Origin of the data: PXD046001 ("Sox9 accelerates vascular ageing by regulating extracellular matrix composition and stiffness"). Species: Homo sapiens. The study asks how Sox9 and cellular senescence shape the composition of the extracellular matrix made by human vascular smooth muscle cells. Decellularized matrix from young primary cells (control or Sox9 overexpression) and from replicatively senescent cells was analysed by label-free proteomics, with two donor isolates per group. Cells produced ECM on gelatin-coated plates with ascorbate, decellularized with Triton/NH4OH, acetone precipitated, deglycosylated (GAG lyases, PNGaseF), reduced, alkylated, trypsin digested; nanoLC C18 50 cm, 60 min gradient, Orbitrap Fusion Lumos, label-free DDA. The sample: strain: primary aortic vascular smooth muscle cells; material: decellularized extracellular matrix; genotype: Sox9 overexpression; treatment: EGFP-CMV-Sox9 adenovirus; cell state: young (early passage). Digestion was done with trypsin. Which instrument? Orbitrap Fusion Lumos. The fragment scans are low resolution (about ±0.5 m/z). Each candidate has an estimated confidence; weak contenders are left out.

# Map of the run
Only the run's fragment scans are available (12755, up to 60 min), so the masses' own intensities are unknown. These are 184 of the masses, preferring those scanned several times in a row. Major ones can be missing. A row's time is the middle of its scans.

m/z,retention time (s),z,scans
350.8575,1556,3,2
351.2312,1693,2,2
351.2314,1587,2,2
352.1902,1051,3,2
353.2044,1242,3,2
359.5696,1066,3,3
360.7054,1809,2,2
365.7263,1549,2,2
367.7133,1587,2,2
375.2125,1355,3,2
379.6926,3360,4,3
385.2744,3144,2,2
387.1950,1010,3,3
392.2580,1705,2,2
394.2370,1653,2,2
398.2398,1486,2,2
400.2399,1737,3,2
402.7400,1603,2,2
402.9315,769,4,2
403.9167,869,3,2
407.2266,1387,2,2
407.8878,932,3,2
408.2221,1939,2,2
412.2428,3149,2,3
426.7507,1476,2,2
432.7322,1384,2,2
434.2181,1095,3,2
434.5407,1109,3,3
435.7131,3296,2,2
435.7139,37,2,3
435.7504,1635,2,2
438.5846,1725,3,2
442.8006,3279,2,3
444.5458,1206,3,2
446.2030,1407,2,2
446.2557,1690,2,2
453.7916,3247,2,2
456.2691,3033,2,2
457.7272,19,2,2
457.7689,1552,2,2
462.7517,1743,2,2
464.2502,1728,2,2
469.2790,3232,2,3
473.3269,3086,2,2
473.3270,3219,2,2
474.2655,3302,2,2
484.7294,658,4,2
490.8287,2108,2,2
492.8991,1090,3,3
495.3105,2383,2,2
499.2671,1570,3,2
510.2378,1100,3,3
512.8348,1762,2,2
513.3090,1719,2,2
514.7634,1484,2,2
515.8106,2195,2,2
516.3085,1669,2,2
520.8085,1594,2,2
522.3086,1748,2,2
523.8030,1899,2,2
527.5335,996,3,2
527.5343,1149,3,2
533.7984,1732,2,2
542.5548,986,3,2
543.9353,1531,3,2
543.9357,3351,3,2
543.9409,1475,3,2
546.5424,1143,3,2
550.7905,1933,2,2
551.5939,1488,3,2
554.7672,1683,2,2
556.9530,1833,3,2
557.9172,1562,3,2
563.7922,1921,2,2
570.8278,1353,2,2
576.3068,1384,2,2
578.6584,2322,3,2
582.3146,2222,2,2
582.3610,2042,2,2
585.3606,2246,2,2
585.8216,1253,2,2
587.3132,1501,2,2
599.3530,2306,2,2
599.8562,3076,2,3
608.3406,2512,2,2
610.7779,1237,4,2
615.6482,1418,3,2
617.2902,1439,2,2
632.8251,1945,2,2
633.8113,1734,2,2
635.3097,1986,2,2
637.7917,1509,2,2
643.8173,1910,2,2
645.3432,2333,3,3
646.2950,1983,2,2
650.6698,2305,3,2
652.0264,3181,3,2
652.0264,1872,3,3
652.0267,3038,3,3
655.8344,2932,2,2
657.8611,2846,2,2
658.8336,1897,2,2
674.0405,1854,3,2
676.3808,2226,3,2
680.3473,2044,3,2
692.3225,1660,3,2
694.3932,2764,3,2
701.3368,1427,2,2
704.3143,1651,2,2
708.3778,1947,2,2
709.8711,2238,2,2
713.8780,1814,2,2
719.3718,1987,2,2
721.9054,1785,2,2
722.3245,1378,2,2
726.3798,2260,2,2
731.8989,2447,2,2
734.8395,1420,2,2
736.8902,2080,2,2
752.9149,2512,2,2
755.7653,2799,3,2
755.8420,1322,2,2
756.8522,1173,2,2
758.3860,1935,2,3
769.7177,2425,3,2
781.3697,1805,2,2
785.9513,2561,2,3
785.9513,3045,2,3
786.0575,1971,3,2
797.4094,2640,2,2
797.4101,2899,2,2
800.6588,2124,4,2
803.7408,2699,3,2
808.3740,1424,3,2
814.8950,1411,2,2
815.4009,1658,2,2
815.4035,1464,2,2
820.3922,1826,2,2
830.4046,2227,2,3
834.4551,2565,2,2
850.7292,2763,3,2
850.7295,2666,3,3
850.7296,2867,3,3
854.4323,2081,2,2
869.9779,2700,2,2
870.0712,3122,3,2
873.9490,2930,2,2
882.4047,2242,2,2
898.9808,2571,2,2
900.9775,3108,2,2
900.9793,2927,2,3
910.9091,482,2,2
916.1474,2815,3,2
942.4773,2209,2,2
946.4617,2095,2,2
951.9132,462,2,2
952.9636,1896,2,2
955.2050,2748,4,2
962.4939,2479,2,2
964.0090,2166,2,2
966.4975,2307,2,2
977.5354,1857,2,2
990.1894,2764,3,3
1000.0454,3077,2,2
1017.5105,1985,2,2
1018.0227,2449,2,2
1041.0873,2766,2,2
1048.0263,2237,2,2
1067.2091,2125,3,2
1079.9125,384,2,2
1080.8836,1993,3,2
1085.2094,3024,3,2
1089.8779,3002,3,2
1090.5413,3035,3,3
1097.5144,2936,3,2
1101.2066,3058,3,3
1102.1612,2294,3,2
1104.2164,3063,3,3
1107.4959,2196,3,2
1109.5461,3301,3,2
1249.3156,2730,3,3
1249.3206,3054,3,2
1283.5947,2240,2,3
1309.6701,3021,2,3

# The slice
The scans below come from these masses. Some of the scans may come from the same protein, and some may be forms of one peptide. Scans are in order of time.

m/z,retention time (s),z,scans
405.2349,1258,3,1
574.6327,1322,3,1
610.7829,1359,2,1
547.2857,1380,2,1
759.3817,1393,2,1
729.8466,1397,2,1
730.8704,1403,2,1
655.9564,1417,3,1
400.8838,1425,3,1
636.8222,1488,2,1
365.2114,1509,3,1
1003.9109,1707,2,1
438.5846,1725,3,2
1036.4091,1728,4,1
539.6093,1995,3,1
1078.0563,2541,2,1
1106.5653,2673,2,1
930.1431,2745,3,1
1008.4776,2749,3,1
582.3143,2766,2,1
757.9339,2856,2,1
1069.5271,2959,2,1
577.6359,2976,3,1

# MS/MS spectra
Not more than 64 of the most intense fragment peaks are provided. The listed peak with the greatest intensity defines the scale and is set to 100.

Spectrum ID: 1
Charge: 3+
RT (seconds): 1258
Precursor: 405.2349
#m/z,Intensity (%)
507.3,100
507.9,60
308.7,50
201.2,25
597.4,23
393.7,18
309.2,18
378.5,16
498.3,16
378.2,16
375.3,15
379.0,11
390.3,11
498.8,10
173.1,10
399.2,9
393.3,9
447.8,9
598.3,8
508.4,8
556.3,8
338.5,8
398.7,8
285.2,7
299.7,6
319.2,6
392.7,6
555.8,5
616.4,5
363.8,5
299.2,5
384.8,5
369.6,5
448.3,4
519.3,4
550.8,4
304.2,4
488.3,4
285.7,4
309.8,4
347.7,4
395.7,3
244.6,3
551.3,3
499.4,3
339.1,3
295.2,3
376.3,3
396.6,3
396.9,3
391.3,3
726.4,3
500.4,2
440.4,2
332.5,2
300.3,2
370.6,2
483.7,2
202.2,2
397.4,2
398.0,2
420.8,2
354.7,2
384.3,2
Top candidate: ISHSSLTSLLR
Reliability: 55%
Annotated peaks: a2 173.1; b2 201.2; y4 488.3; y9-H2O++ 498.3; y9++ 507.3; b7 726.4

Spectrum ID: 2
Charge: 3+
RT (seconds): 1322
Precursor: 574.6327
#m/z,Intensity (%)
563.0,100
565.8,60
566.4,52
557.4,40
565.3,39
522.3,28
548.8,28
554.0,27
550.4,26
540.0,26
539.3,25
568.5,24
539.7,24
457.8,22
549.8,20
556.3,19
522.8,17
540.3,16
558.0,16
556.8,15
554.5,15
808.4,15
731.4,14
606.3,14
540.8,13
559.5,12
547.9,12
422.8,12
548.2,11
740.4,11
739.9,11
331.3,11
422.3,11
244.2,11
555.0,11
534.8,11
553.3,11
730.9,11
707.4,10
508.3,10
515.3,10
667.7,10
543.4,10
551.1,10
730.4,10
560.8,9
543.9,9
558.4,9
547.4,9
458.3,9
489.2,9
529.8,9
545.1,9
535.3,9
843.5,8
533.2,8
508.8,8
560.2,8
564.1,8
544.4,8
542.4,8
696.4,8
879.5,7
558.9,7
Top candidate: RSQTVSAIATTAM[Oxidation]GSPK
Reliability: 99%
Annotated peaks: y2 or b2 244.2; y3 331.3; b8++ 422.3; b9++ 457.8; b10++ 508.3; y5 535.3; y6 606.3; b14++ 696.4; y7 707.4; b7 730.4; b15++ or y15++ 739.9; y8 808.4; b8 843.5; y9 879.5

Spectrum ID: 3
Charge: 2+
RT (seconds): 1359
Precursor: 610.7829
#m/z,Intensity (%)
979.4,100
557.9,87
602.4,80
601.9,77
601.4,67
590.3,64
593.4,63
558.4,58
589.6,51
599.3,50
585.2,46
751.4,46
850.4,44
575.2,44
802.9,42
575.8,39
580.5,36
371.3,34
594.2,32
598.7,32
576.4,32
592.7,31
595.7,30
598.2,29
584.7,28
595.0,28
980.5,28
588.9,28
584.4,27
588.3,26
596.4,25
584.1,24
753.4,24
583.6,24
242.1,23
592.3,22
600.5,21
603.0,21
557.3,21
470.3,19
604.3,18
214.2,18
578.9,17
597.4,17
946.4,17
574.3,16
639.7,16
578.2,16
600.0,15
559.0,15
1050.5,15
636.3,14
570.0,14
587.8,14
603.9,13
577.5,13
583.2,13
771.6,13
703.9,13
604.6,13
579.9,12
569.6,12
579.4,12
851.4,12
Top candidate: [Carbamidomethyl]-IAEVDC[Carbamidomethyl]TAER
Reliability: 80%
Annotated peaks: a2 214.2; b2 242.1; b3 371.3; b4 470.3; a5 557.3; b5 585.2; prec-H2O++ 601.9; y5 636.3; y6 751.4; y7 850.4; y7 isotope 851.4; y8 979.4; y8 isotope 980.5; y9 1050.5

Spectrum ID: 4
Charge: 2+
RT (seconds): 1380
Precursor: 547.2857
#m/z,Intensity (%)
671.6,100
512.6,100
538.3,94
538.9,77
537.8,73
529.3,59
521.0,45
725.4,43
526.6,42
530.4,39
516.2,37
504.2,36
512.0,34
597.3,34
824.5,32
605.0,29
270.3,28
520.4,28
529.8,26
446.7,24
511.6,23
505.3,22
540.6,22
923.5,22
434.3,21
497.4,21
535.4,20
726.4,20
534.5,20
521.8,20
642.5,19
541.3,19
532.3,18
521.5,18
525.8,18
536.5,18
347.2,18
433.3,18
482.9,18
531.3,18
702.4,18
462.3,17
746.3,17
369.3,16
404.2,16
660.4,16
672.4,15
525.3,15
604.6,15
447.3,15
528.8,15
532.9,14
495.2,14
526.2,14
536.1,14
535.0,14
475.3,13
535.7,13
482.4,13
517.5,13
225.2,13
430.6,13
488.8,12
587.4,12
Top candidate: VAVVQYSD[Carbamidomethyl]R
Reliability: 75%
Annotated peaks: b3 270.3; y2 347.2; b4 369.3; y3 434.3; y7++ 462.3; b5 497.4; prec-H2O++ 538.3; y4 597.3; b6 660.4; y5 725.4; y5 isotope 726.4; y6 824.5; y7 923.5

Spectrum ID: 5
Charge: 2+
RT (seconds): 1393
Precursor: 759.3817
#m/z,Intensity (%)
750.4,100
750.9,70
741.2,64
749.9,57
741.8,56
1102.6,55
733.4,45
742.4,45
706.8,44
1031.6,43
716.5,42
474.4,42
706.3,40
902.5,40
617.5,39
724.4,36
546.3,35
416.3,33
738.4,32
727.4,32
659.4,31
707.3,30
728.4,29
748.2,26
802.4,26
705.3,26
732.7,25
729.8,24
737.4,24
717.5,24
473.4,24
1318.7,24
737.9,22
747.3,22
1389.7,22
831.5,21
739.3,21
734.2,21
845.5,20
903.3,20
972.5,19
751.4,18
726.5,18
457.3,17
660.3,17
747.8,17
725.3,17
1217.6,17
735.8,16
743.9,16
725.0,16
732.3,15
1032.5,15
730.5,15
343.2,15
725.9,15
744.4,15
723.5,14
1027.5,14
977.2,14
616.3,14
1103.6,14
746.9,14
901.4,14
Top candidate: unassigned

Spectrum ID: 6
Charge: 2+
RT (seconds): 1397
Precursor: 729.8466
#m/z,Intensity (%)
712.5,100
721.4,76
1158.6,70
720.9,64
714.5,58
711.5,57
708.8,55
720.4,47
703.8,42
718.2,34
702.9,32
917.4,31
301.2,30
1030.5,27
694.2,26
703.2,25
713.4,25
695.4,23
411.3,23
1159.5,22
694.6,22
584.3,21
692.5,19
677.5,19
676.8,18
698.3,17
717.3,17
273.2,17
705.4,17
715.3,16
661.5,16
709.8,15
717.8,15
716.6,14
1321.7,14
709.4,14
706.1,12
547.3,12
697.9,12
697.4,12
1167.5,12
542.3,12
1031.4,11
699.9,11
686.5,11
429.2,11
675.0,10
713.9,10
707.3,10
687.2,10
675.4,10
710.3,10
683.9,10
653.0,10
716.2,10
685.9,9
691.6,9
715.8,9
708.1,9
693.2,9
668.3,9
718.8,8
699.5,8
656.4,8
Top candidate: HYQINQQWE[Carbamidomethyl]R
Reliability: 70%
Annotated peaks: a2 273.2; b2 301.2; b3-H2O 411.3; b3 429.2; b4 542.3; y3 547.3; b5 656.4; y9++ 661.5; y4 675.4; prec-H2O++ 720.9; y6 917.4; y7 1030.5; y7 isotope 1031.4; y8 1158.6; y8 isotope 1159.5; y9 1321.7

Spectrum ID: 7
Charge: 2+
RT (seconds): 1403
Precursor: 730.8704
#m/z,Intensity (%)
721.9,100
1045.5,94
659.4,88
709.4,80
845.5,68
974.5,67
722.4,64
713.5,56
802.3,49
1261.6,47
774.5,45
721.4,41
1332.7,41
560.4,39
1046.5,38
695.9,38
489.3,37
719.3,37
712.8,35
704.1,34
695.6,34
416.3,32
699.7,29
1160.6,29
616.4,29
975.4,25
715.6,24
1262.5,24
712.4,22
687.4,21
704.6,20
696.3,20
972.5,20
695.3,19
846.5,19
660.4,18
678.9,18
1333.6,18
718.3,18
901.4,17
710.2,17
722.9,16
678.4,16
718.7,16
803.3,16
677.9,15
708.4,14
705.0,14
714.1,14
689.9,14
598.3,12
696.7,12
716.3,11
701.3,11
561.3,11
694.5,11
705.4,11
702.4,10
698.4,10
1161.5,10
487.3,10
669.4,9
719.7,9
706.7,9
Top candidate: KATDAEADVASLNR
Reliability: 99%
Annotated peaks: b4 416.3; b5 487.3; y4 489.3; y5 560.4; y5 isotope 561.3; b6-H2O 598.3; b6 616.4; y6 659.4; y6 isotope 660.4; b7-H2O 669.4; b7 687.4; prec-H2O++ 721.9; y7 774.5; b8 802.3; b8 isotope 803.3; y8 845.5; y8 isotope 846.5; b9 901.4; b10 972.5; y9 974.5; y9 isotope 975.4; y10 1045.5; y10 isotope 1046.5; y11 1160.6; y11 isotope 1161.5; y12 1261.6; y12 isotope 1262.5; y13 1332.7; y13 isotope 1333.6

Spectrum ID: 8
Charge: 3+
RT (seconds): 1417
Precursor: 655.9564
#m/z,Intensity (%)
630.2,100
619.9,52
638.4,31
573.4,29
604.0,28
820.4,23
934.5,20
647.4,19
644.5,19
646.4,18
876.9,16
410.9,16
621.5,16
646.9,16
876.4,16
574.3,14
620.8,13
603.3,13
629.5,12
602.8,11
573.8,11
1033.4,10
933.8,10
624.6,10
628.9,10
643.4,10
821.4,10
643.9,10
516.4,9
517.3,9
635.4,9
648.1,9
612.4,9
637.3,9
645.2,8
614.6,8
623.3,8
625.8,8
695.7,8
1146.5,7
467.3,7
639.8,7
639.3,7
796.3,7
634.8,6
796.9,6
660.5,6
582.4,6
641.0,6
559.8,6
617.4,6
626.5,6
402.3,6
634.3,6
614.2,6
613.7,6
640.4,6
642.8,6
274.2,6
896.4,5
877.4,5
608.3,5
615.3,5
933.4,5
Top candidate: VDC[Carbamidomethyl]TQHYELC[Carbamidomethyl]SGNQVR
Reliability: 99%
Annotated peaks: y2 274.2; y3 402.3; y7++ 410.9; y8++ 467.3; y4 516.4; y5 573.4; b9++ 573.8; y6-NH3 643.4; y6 660.5; y13++ 796.3; y7 820.4; y7 isotope 821.4; y14++ or a7 876.4; b15++ 896.4; y8 933.4; y15++ 933.8; b8 1033.4; b9 1146.5

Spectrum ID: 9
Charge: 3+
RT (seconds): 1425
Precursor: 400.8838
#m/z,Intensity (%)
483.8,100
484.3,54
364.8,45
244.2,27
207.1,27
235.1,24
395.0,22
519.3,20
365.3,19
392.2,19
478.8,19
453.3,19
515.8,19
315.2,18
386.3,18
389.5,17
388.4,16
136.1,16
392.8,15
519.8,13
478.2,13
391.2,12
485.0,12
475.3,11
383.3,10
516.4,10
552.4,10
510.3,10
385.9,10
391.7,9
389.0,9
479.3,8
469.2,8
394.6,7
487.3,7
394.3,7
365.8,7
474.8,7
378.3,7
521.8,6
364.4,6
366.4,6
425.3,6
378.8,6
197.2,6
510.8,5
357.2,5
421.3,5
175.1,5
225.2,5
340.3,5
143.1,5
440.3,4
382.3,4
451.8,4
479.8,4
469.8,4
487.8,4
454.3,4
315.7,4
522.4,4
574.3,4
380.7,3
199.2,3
Top candidate: YASSANLHLPK
Reliability: 80%
Annotated peaks: Y immonium 136.1; a2 207.1; b2 235.1; y2 244.2; y3 357.2; b4-H2O 391.2; prec-H2O+++ 395.0; y9++ 483.8

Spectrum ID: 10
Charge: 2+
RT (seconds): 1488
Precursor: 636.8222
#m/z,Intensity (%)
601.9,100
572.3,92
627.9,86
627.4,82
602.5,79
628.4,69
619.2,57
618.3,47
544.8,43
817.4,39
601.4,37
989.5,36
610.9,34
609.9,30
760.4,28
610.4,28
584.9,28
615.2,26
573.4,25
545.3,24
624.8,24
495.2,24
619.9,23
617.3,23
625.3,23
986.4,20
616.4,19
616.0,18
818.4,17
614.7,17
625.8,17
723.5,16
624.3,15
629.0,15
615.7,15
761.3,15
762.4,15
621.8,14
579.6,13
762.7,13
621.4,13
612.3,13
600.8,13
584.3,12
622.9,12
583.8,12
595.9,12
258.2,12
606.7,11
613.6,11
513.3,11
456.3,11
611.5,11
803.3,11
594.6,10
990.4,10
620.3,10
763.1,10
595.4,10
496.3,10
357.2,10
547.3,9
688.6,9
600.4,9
Top candidate: ALVD[Carbamidomethyl]GPC[Carbamidomethyl]TQVR
Reliability: 90%
Annotated peaks: b4 456.3; b5-H2O or y8++ 495.2; b5 513.3; y9++ 544.8; y10++ 601.4; b6 610.4; prec-H2O++ 627.9; y6 760.4; y6 isotope 761.3; y7 817.4; y7 isotope 818.4; y8 989.5; y8 isotope 990.4

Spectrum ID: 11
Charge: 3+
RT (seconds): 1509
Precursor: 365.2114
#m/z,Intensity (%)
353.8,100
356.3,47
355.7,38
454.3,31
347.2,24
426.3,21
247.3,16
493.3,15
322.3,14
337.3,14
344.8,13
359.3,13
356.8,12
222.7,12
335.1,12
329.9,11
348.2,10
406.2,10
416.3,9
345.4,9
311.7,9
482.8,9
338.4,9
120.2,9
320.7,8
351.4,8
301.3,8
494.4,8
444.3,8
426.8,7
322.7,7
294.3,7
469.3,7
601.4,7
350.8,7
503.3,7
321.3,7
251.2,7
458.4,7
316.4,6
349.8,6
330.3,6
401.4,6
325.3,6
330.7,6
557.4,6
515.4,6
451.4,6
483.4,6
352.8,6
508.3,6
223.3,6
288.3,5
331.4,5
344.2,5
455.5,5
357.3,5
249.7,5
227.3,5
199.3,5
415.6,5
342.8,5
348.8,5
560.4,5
Top candidate: KIIVFSAC[Carbamidomethyl]R
Reliability: 99%
Annotated peaks: F immonium 120.2; y4++ 247.3; b5++ 301.3; y5++ 320.7; y2 335.1; b3-H2O 337.3; b6++ 344.8; prec-H2O+++ 359.3; y3 406.2; b4 454.3; b4 isotope 455.5; y4 493.3; b5 601.4

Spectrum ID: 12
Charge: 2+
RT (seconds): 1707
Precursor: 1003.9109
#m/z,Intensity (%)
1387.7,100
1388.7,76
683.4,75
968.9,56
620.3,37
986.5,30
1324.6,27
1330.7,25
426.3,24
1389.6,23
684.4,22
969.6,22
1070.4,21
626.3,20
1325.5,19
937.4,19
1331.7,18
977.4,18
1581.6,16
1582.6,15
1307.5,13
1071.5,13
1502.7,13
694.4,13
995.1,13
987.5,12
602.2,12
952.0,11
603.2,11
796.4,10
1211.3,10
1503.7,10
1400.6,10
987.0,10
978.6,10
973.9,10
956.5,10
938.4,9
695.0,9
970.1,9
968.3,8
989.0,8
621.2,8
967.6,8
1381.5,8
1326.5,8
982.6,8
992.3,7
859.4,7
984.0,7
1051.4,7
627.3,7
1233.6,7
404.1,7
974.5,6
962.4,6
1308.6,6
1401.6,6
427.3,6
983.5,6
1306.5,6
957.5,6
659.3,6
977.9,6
Top candidate: not identified

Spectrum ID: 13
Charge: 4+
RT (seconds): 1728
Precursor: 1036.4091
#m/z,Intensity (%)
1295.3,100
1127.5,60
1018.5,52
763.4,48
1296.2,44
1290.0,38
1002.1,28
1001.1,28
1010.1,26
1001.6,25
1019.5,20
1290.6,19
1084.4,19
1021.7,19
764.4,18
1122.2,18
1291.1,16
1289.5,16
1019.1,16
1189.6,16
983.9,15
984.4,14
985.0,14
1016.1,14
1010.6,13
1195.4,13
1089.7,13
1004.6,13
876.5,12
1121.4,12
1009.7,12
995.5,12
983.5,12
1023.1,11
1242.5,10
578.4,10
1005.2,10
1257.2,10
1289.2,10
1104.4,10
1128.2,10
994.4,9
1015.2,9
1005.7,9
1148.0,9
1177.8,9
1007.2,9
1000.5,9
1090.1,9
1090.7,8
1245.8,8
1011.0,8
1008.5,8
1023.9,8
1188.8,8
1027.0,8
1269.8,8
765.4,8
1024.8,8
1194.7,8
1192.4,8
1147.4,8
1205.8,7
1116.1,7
Top candidate: C[Carbamidomethyl]VDGQC[Carbamidomethyl]IC[Carbamidomethyl]HEGFTGLDC[Carbamidomethyl]GQHSC[Carbamidomethyl]PSDC[Carbamidomethyl]NNLGQC[Carbamidomethyl]VSGR selected as M+1
Reliability: 60%
Annotated peaks: y5 578.4; y7 763.4; y7 isotope 764.4; y8 876.5; y10 1104.4; b29+++ 1127.5; y20++ 1147.4; b10-NH3 or b32+++ 1242.5; y23++ 1289.5; y34+++ 1295.3

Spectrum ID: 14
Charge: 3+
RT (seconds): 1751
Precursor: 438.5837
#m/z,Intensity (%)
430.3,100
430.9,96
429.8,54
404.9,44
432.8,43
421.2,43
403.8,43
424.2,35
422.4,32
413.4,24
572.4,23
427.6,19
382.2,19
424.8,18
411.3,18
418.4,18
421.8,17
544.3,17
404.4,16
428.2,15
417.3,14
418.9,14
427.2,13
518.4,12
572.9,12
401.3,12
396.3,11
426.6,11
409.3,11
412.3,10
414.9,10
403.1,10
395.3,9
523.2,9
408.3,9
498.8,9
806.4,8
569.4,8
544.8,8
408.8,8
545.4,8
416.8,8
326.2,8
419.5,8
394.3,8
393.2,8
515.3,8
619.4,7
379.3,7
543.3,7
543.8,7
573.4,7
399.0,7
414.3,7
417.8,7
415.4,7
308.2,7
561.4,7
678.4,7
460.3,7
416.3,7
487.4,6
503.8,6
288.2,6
Top candidate: GVQILMQAAGLGR
Reliability: 50%
Annotated peaks: b8++ 421.2; prec-H2O+++ 432.8; y10++ 515.3; y6 544.3

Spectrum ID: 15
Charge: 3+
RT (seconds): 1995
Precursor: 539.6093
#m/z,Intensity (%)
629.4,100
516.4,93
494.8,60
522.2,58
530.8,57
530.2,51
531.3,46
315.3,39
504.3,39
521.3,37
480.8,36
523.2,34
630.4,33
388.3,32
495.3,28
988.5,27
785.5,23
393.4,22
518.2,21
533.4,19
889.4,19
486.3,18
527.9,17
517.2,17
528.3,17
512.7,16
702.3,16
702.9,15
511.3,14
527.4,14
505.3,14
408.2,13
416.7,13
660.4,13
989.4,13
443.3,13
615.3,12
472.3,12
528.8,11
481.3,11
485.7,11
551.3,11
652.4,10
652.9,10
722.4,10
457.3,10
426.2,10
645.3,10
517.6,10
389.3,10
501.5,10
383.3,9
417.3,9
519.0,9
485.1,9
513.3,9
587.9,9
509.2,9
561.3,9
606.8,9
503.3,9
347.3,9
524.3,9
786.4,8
Top candidate: GGVNDNFQGVLQNVR
Reliability: 99%
Annotated peaks: y5++ 315.3; y3 388.3; y3 isotope 389.3; y7++ 393.4; b8++ 416.7; b5-NH3 426.2; b5 443.3; y8++ 457.3; b10++ 494.8; y4 516.4; y4 isotope 517.2; y9++ 530.8; b11++ 551.3; y10++ 587.9; b12++ 615.3; y5 629.4; y5 isotope 630.4; y12++ 702.3; y7 785.5; y7 isotope 786.4; b9 889.4; b10 988.5; b10 isotope 989.4

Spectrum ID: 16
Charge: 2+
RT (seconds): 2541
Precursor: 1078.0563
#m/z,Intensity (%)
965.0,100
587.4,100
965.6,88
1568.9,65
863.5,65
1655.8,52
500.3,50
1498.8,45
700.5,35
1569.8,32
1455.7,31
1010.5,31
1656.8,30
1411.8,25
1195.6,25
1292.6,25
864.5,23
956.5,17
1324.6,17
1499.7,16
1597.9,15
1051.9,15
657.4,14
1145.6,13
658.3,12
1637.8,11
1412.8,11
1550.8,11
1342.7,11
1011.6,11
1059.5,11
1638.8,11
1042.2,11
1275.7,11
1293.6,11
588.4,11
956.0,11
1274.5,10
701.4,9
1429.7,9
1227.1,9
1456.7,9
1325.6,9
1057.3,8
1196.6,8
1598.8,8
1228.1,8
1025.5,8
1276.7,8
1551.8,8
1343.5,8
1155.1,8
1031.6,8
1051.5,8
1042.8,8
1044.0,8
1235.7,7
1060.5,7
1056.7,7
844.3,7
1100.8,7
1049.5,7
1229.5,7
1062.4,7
Top candidate: LLPSFVSSENAFYLSPDIR
Reliability: 99%
Annotated peaks: y4 500.3; y5 587.4; y5 isotope 588.4; b6 657.4; y6 700.5; y6 isotope 701.4; y7 863.5; y7 isotope 864.5; y17++ 965.0; y8 1010.5; y8 isotope 1011.6; b10-H2O 1056.7; b11 1145.6; y10 1195.6; y10 isotope 1196.6; b12-NH3 1275.7; b12-NH3 isotope 1276.7; b12 1292.6; b12 isotope 1293.6; y11 1324.6; y11 isotope 1325.6; y12 1411.8; y12 isotope 1412.8; b13 1455.7; b13 isotope 1456.7; y13 1498.8; y13 isotope 1499.7; b14-H2O 1550.8; b14 1568.9; b14 isotope 1569.8; y14 1597.9; y14 isotope 1598.8; b15-H2O 1637.8; b15 1655.8; b15 isotope 1656.8

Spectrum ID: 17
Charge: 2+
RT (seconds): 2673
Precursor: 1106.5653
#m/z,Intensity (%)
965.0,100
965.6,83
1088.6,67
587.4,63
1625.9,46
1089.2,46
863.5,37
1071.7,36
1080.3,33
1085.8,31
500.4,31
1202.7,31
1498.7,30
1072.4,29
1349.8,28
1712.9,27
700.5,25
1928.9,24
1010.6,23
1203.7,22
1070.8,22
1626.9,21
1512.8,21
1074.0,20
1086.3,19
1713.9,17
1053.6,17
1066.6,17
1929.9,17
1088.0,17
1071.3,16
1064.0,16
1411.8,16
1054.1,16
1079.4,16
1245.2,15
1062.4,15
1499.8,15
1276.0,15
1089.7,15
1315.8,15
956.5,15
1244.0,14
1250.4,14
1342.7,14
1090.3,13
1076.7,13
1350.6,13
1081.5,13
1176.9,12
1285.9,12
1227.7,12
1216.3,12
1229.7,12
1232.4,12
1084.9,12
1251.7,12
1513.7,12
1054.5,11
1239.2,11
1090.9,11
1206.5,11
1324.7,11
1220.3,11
Against scan 16, the neutral mass is about 57.02 Da heavier. Shared peaks include that scan's y5, y6, y7, y8, y11, y12, y13 and y17++. Moved by the same mass: scan 16's b11 to 1202.7, b12 to 1349.8, b13 to 1512.8, b14 to 1625.9, b15 to 1712.9.
Top candidate: [Carbamidomethyl]-LLPSFVSSENAFYLSPDIR
Reliability: 75%
Annotated peaks: y4 500.4; y5 587.4; y6 700.5; y7 863.5; y17++ 965.0; y8 1010.6; y9 1081.5; b11 1202.7; b11 isotope 1203.7; y11 1324.7; b12 1349.8; b12 isotope 1350.6; y12 1411.8; y13 1498.7; y13 isotope 1499.8; b13 1512.8; b13 isotope 1513.7; b14 1625.9; b14 isotope 1626.9; b15 1712.9; b15 isotope 1713.9; y17 1928.9; y17 isotope 1929.9

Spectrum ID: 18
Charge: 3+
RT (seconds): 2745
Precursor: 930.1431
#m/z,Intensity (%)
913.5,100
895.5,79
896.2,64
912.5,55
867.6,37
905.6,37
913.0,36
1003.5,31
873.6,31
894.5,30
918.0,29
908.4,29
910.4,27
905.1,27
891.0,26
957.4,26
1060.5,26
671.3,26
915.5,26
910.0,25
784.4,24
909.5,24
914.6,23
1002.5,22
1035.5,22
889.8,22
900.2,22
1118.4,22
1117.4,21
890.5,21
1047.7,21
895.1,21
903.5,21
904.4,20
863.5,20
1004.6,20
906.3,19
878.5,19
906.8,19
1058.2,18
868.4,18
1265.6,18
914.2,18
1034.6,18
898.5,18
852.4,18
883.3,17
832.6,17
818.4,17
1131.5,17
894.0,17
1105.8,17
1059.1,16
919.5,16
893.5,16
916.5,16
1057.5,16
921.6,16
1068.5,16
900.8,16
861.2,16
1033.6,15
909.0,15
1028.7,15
Top candidate: IM[Oxidation]SIVDPNRLGVVTFQAFIDFM[Oxidation]SR
Reliability: 90%
Annotated peaks: y5 671.3; y6 784.4; b16++ 894.0; y8 1002.5; b18++ 1003.5; y18++ 1057.5; b20++ 1117.4

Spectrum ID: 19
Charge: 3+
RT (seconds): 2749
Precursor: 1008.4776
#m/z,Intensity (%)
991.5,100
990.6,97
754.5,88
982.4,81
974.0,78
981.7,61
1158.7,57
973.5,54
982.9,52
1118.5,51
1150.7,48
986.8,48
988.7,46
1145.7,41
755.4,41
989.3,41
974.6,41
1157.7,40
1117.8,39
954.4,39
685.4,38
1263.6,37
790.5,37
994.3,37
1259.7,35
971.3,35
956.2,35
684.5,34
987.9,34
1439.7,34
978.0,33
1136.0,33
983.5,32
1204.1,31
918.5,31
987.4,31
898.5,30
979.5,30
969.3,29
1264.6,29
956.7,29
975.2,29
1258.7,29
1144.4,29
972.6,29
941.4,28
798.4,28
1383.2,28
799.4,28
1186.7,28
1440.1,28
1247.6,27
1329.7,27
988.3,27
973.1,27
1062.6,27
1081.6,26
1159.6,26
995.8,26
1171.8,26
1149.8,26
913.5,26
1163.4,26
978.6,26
Top candidate: [Carbamidomethyl]-HFADLLPGFLQAVNDSC[Carbamidomethyl]YQNDDSVLK
Reliability: 30%
Annotated peaks: b12++ 684.5; b6 754.5; b6 isotope 755.4; y7 790.5; y8 918.5; y9 1081.6; b19++ 1117.8; y20++ 1136.0

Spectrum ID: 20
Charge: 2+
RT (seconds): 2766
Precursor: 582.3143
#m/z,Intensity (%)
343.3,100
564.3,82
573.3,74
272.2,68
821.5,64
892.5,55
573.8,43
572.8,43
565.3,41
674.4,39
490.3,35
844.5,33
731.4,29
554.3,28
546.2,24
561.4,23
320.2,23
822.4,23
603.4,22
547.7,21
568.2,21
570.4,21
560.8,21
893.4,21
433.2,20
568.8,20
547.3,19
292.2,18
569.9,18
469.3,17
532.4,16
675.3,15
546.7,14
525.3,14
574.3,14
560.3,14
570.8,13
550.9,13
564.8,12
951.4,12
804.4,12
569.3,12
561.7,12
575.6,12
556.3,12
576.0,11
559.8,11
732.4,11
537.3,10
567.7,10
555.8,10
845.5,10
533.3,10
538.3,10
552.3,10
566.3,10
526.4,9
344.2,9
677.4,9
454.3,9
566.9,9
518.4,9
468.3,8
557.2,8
Top candidate: [Carbamidomethyl]-DFLQLFAPR
Reliability: 65%
Alternatives: D[Carbamidomethyl]FLQLFAPR, 10%
Positional isomers that this scan does not fully resolve.
Annotated peaks for the leading candidate: y2 272.2; a2 292.2; b2 320.2; y3 343.3; b3 433.2; y4 490.3; b4 561.4; prec-H2O++ 573.3; y5 603.4; b5 674.4; b5 isotope 675.3; y6 731.4; y6 isotope 732.4; b6-NH3 804.4; b6 821.5; b6 isotope 822.4; y7 844.5; y7 isotope 845.5; b7 892.5; b7 isotope 893.4

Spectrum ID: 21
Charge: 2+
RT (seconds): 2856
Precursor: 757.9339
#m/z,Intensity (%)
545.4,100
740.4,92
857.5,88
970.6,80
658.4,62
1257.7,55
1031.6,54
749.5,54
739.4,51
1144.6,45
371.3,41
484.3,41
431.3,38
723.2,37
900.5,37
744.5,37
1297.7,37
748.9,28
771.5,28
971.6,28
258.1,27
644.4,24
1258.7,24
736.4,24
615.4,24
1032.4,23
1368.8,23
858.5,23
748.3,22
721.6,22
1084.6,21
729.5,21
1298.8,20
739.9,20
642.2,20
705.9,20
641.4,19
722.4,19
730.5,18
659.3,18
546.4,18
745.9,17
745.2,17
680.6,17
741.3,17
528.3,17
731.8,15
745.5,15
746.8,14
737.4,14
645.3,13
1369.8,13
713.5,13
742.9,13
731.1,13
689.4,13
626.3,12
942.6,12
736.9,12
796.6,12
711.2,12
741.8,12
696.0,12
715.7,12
Top candidate: M[Oxidation]NLVAINGLLLEAK
Reliability: 70%
Annotated peaks: b5-NH3 528.3; b5 545.4; b5 isotope 546.4; b6-NH3 641.4; b6 658.4; b6 isotope 659.3; prec-H2O++ 748.9; y8 857.5; y8 isotope 858.5; b9 942.6; y9 970.6; y9 isotope 971.6; b12 1297.7; b12 isotope 1298.8; b13 1368.8; b13 isotope 1369.8

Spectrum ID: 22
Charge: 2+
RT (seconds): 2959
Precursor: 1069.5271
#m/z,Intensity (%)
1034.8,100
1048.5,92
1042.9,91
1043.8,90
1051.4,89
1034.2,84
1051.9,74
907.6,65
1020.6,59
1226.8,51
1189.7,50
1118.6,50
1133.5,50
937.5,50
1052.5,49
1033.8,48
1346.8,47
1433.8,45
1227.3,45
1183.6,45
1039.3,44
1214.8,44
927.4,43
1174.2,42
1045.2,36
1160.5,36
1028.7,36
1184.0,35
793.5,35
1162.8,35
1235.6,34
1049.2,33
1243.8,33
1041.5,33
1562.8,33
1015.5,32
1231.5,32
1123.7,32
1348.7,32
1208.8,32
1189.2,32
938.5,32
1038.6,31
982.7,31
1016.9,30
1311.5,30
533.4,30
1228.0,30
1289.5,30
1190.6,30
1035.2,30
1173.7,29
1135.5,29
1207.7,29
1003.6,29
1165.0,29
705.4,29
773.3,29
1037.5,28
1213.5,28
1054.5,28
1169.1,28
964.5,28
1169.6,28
Top candidate: [Carbamidomethyl]-NQLYESYYLNFISAISR
Reliability: 50%
Alternatives: NQLYE[Carbamidomethyl]SYYLNFISAISR, 5%
Positional isomers that this scan does not fully resolve.
Annotated peaks for the leading candidate: y5 533.4; b5 705.4; y7 793.5; y8 907.6; y9-NH3 1003.6; y9 1020.6; b8 1118.6; y10 1183.6; b9-H2O 1213.5; b9 1231.5; y11 1346.8; y12 1433.8; y13 1562.8

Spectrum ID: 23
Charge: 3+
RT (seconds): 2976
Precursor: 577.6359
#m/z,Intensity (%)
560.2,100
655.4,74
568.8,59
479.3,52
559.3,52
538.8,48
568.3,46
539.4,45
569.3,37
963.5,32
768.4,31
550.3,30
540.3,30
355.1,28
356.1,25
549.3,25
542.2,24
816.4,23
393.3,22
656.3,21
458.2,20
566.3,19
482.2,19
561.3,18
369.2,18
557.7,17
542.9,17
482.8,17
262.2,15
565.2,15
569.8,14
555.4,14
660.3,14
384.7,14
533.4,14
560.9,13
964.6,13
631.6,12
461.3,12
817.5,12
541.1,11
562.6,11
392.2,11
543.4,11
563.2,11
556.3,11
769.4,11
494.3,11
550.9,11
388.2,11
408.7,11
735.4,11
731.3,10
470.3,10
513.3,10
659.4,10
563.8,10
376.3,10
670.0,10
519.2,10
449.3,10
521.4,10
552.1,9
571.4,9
Top candidate: LGVVTFQAFIDFMSR
Reliability: 99%
Annotated peaks: y2 262.2; b4 369.2; y6++ 384.7; y3 393.3; b8++ 408.7; y7++ 458.2; b5 470.3; b9++ 482.2; b10++ 538.8; y9++ 557.7; y10++ 631.6; y5 655.4; y5 isotope 656.3; b12++ 670.0; y12++ 731.3; b13++ 735.4; y6 768.4; y6 isotope 769.4; b8 816.4; b8 isotope 817.5; b9 963.5; b9 isotope 964.6

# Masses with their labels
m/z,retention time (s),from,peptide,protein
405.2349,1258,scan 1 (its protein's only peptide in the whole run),ISHSSLTSLLR (uncertain),"SZT2, if the peptide is right (rests on one peptide)"
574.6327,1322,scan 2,RSQTVSAIATTAM[Oxidation]GSPK,TNC
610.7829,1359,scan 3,[Carbamidomethyl]-IAEVDC[Carbamidomethyl]TAER (uncertain),"TXNDC5, if the peptide is right"
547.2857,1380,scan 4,VAVVQYSD[Carbamidomethyl]R (uncertain),"COL6A3, if the peptide is right"
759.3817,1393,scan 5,unknown,-
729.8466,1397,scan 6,HYQINQQWE[Carbamidomethyl]R (uncertain),"FN1, if the peptide is right"
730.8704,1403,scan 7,KATDAEADVASLNR,TPM2 (or a close relative)
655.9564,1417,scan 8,VDC[Carbamidomethyl]TQHYELC[Carbamidomethyl]SGNQVR,TXNDC5
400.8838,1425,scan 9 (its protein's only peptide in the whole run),YASSANLHLPK (uncertain),"SERPINA1 of Bos taurus, a contaminant, if the peptide is right (rests on one peptide)"
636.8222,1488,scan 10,ALVD[Carbamidomethyl]GPC[Carbamidomethyl]TQVR,RPL14
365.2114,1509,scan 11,KIIVFSAC[Carbamidomethyl]R,ARHGAP1
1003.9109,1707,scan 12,unknown,-
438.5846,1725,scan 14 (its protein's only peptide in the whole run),GVQILMQAAGLGR (uncertain),"SLC12A3, if the peptide is right (rests on one peptide)"
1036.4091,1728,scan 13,C[Carbamidomethyl]VDGQC[Carbamidomethyl]IC[Carbamidomethyl]HEGFTGLDC[Carbamidomethyl]GQHSC[Carbamidomethyl]PSDC[Carbamidomethyl]NNLGQC[Carbamidomethyl]VSGR selected as M+1 (uncertain),"TNC, if the peptide is right"
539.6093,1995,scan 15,GGVNDNFQGVLQNVR,THBS1
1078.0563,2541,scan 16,LLPSFVSSENAFYLSPDIR,COL6A3
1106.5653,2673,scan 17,[Carbamidomethyl]-LLPSFVSSENAFYLSPDIR (uncertain),"COL6A3, if the peptide is right"
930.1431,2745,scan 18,IM[Oxidation]SIVDPNRLGVVTFQAFIDFM[Oxidation]SR,ACTN1
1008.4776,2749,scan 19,[Carbamidomethyl]-HFADLLPGFLQAVNDSC[Carbamidomethyl]YQNDDSVLK (only a guess),"IPO5, if the peptide is right"
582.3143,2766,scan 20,[Carbamidomethyl]-DFLQLFAPR (uncertain),"TGFB1I1, if the peptide is right"
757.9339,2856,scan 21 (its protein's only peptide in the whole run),M[Oxidation]NLVAINGLLLEAK (uncertain),"TRANK1, if the peptide is right (rests on one peptide)"
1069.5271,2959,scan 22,[Carbamidomethyl]-NQLYESYYLNFISAISR (uncertain),"SCFD1, if the peptide is right"
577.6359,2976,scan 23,LGVVTFQAFIDFMSR,ACTN1

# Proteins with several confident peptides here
- Scans 18 and 23: 2 peptides of Alpha-actinin-1 (ACTN1, P12814). These scans cover residues 795-818 of its 892 residues.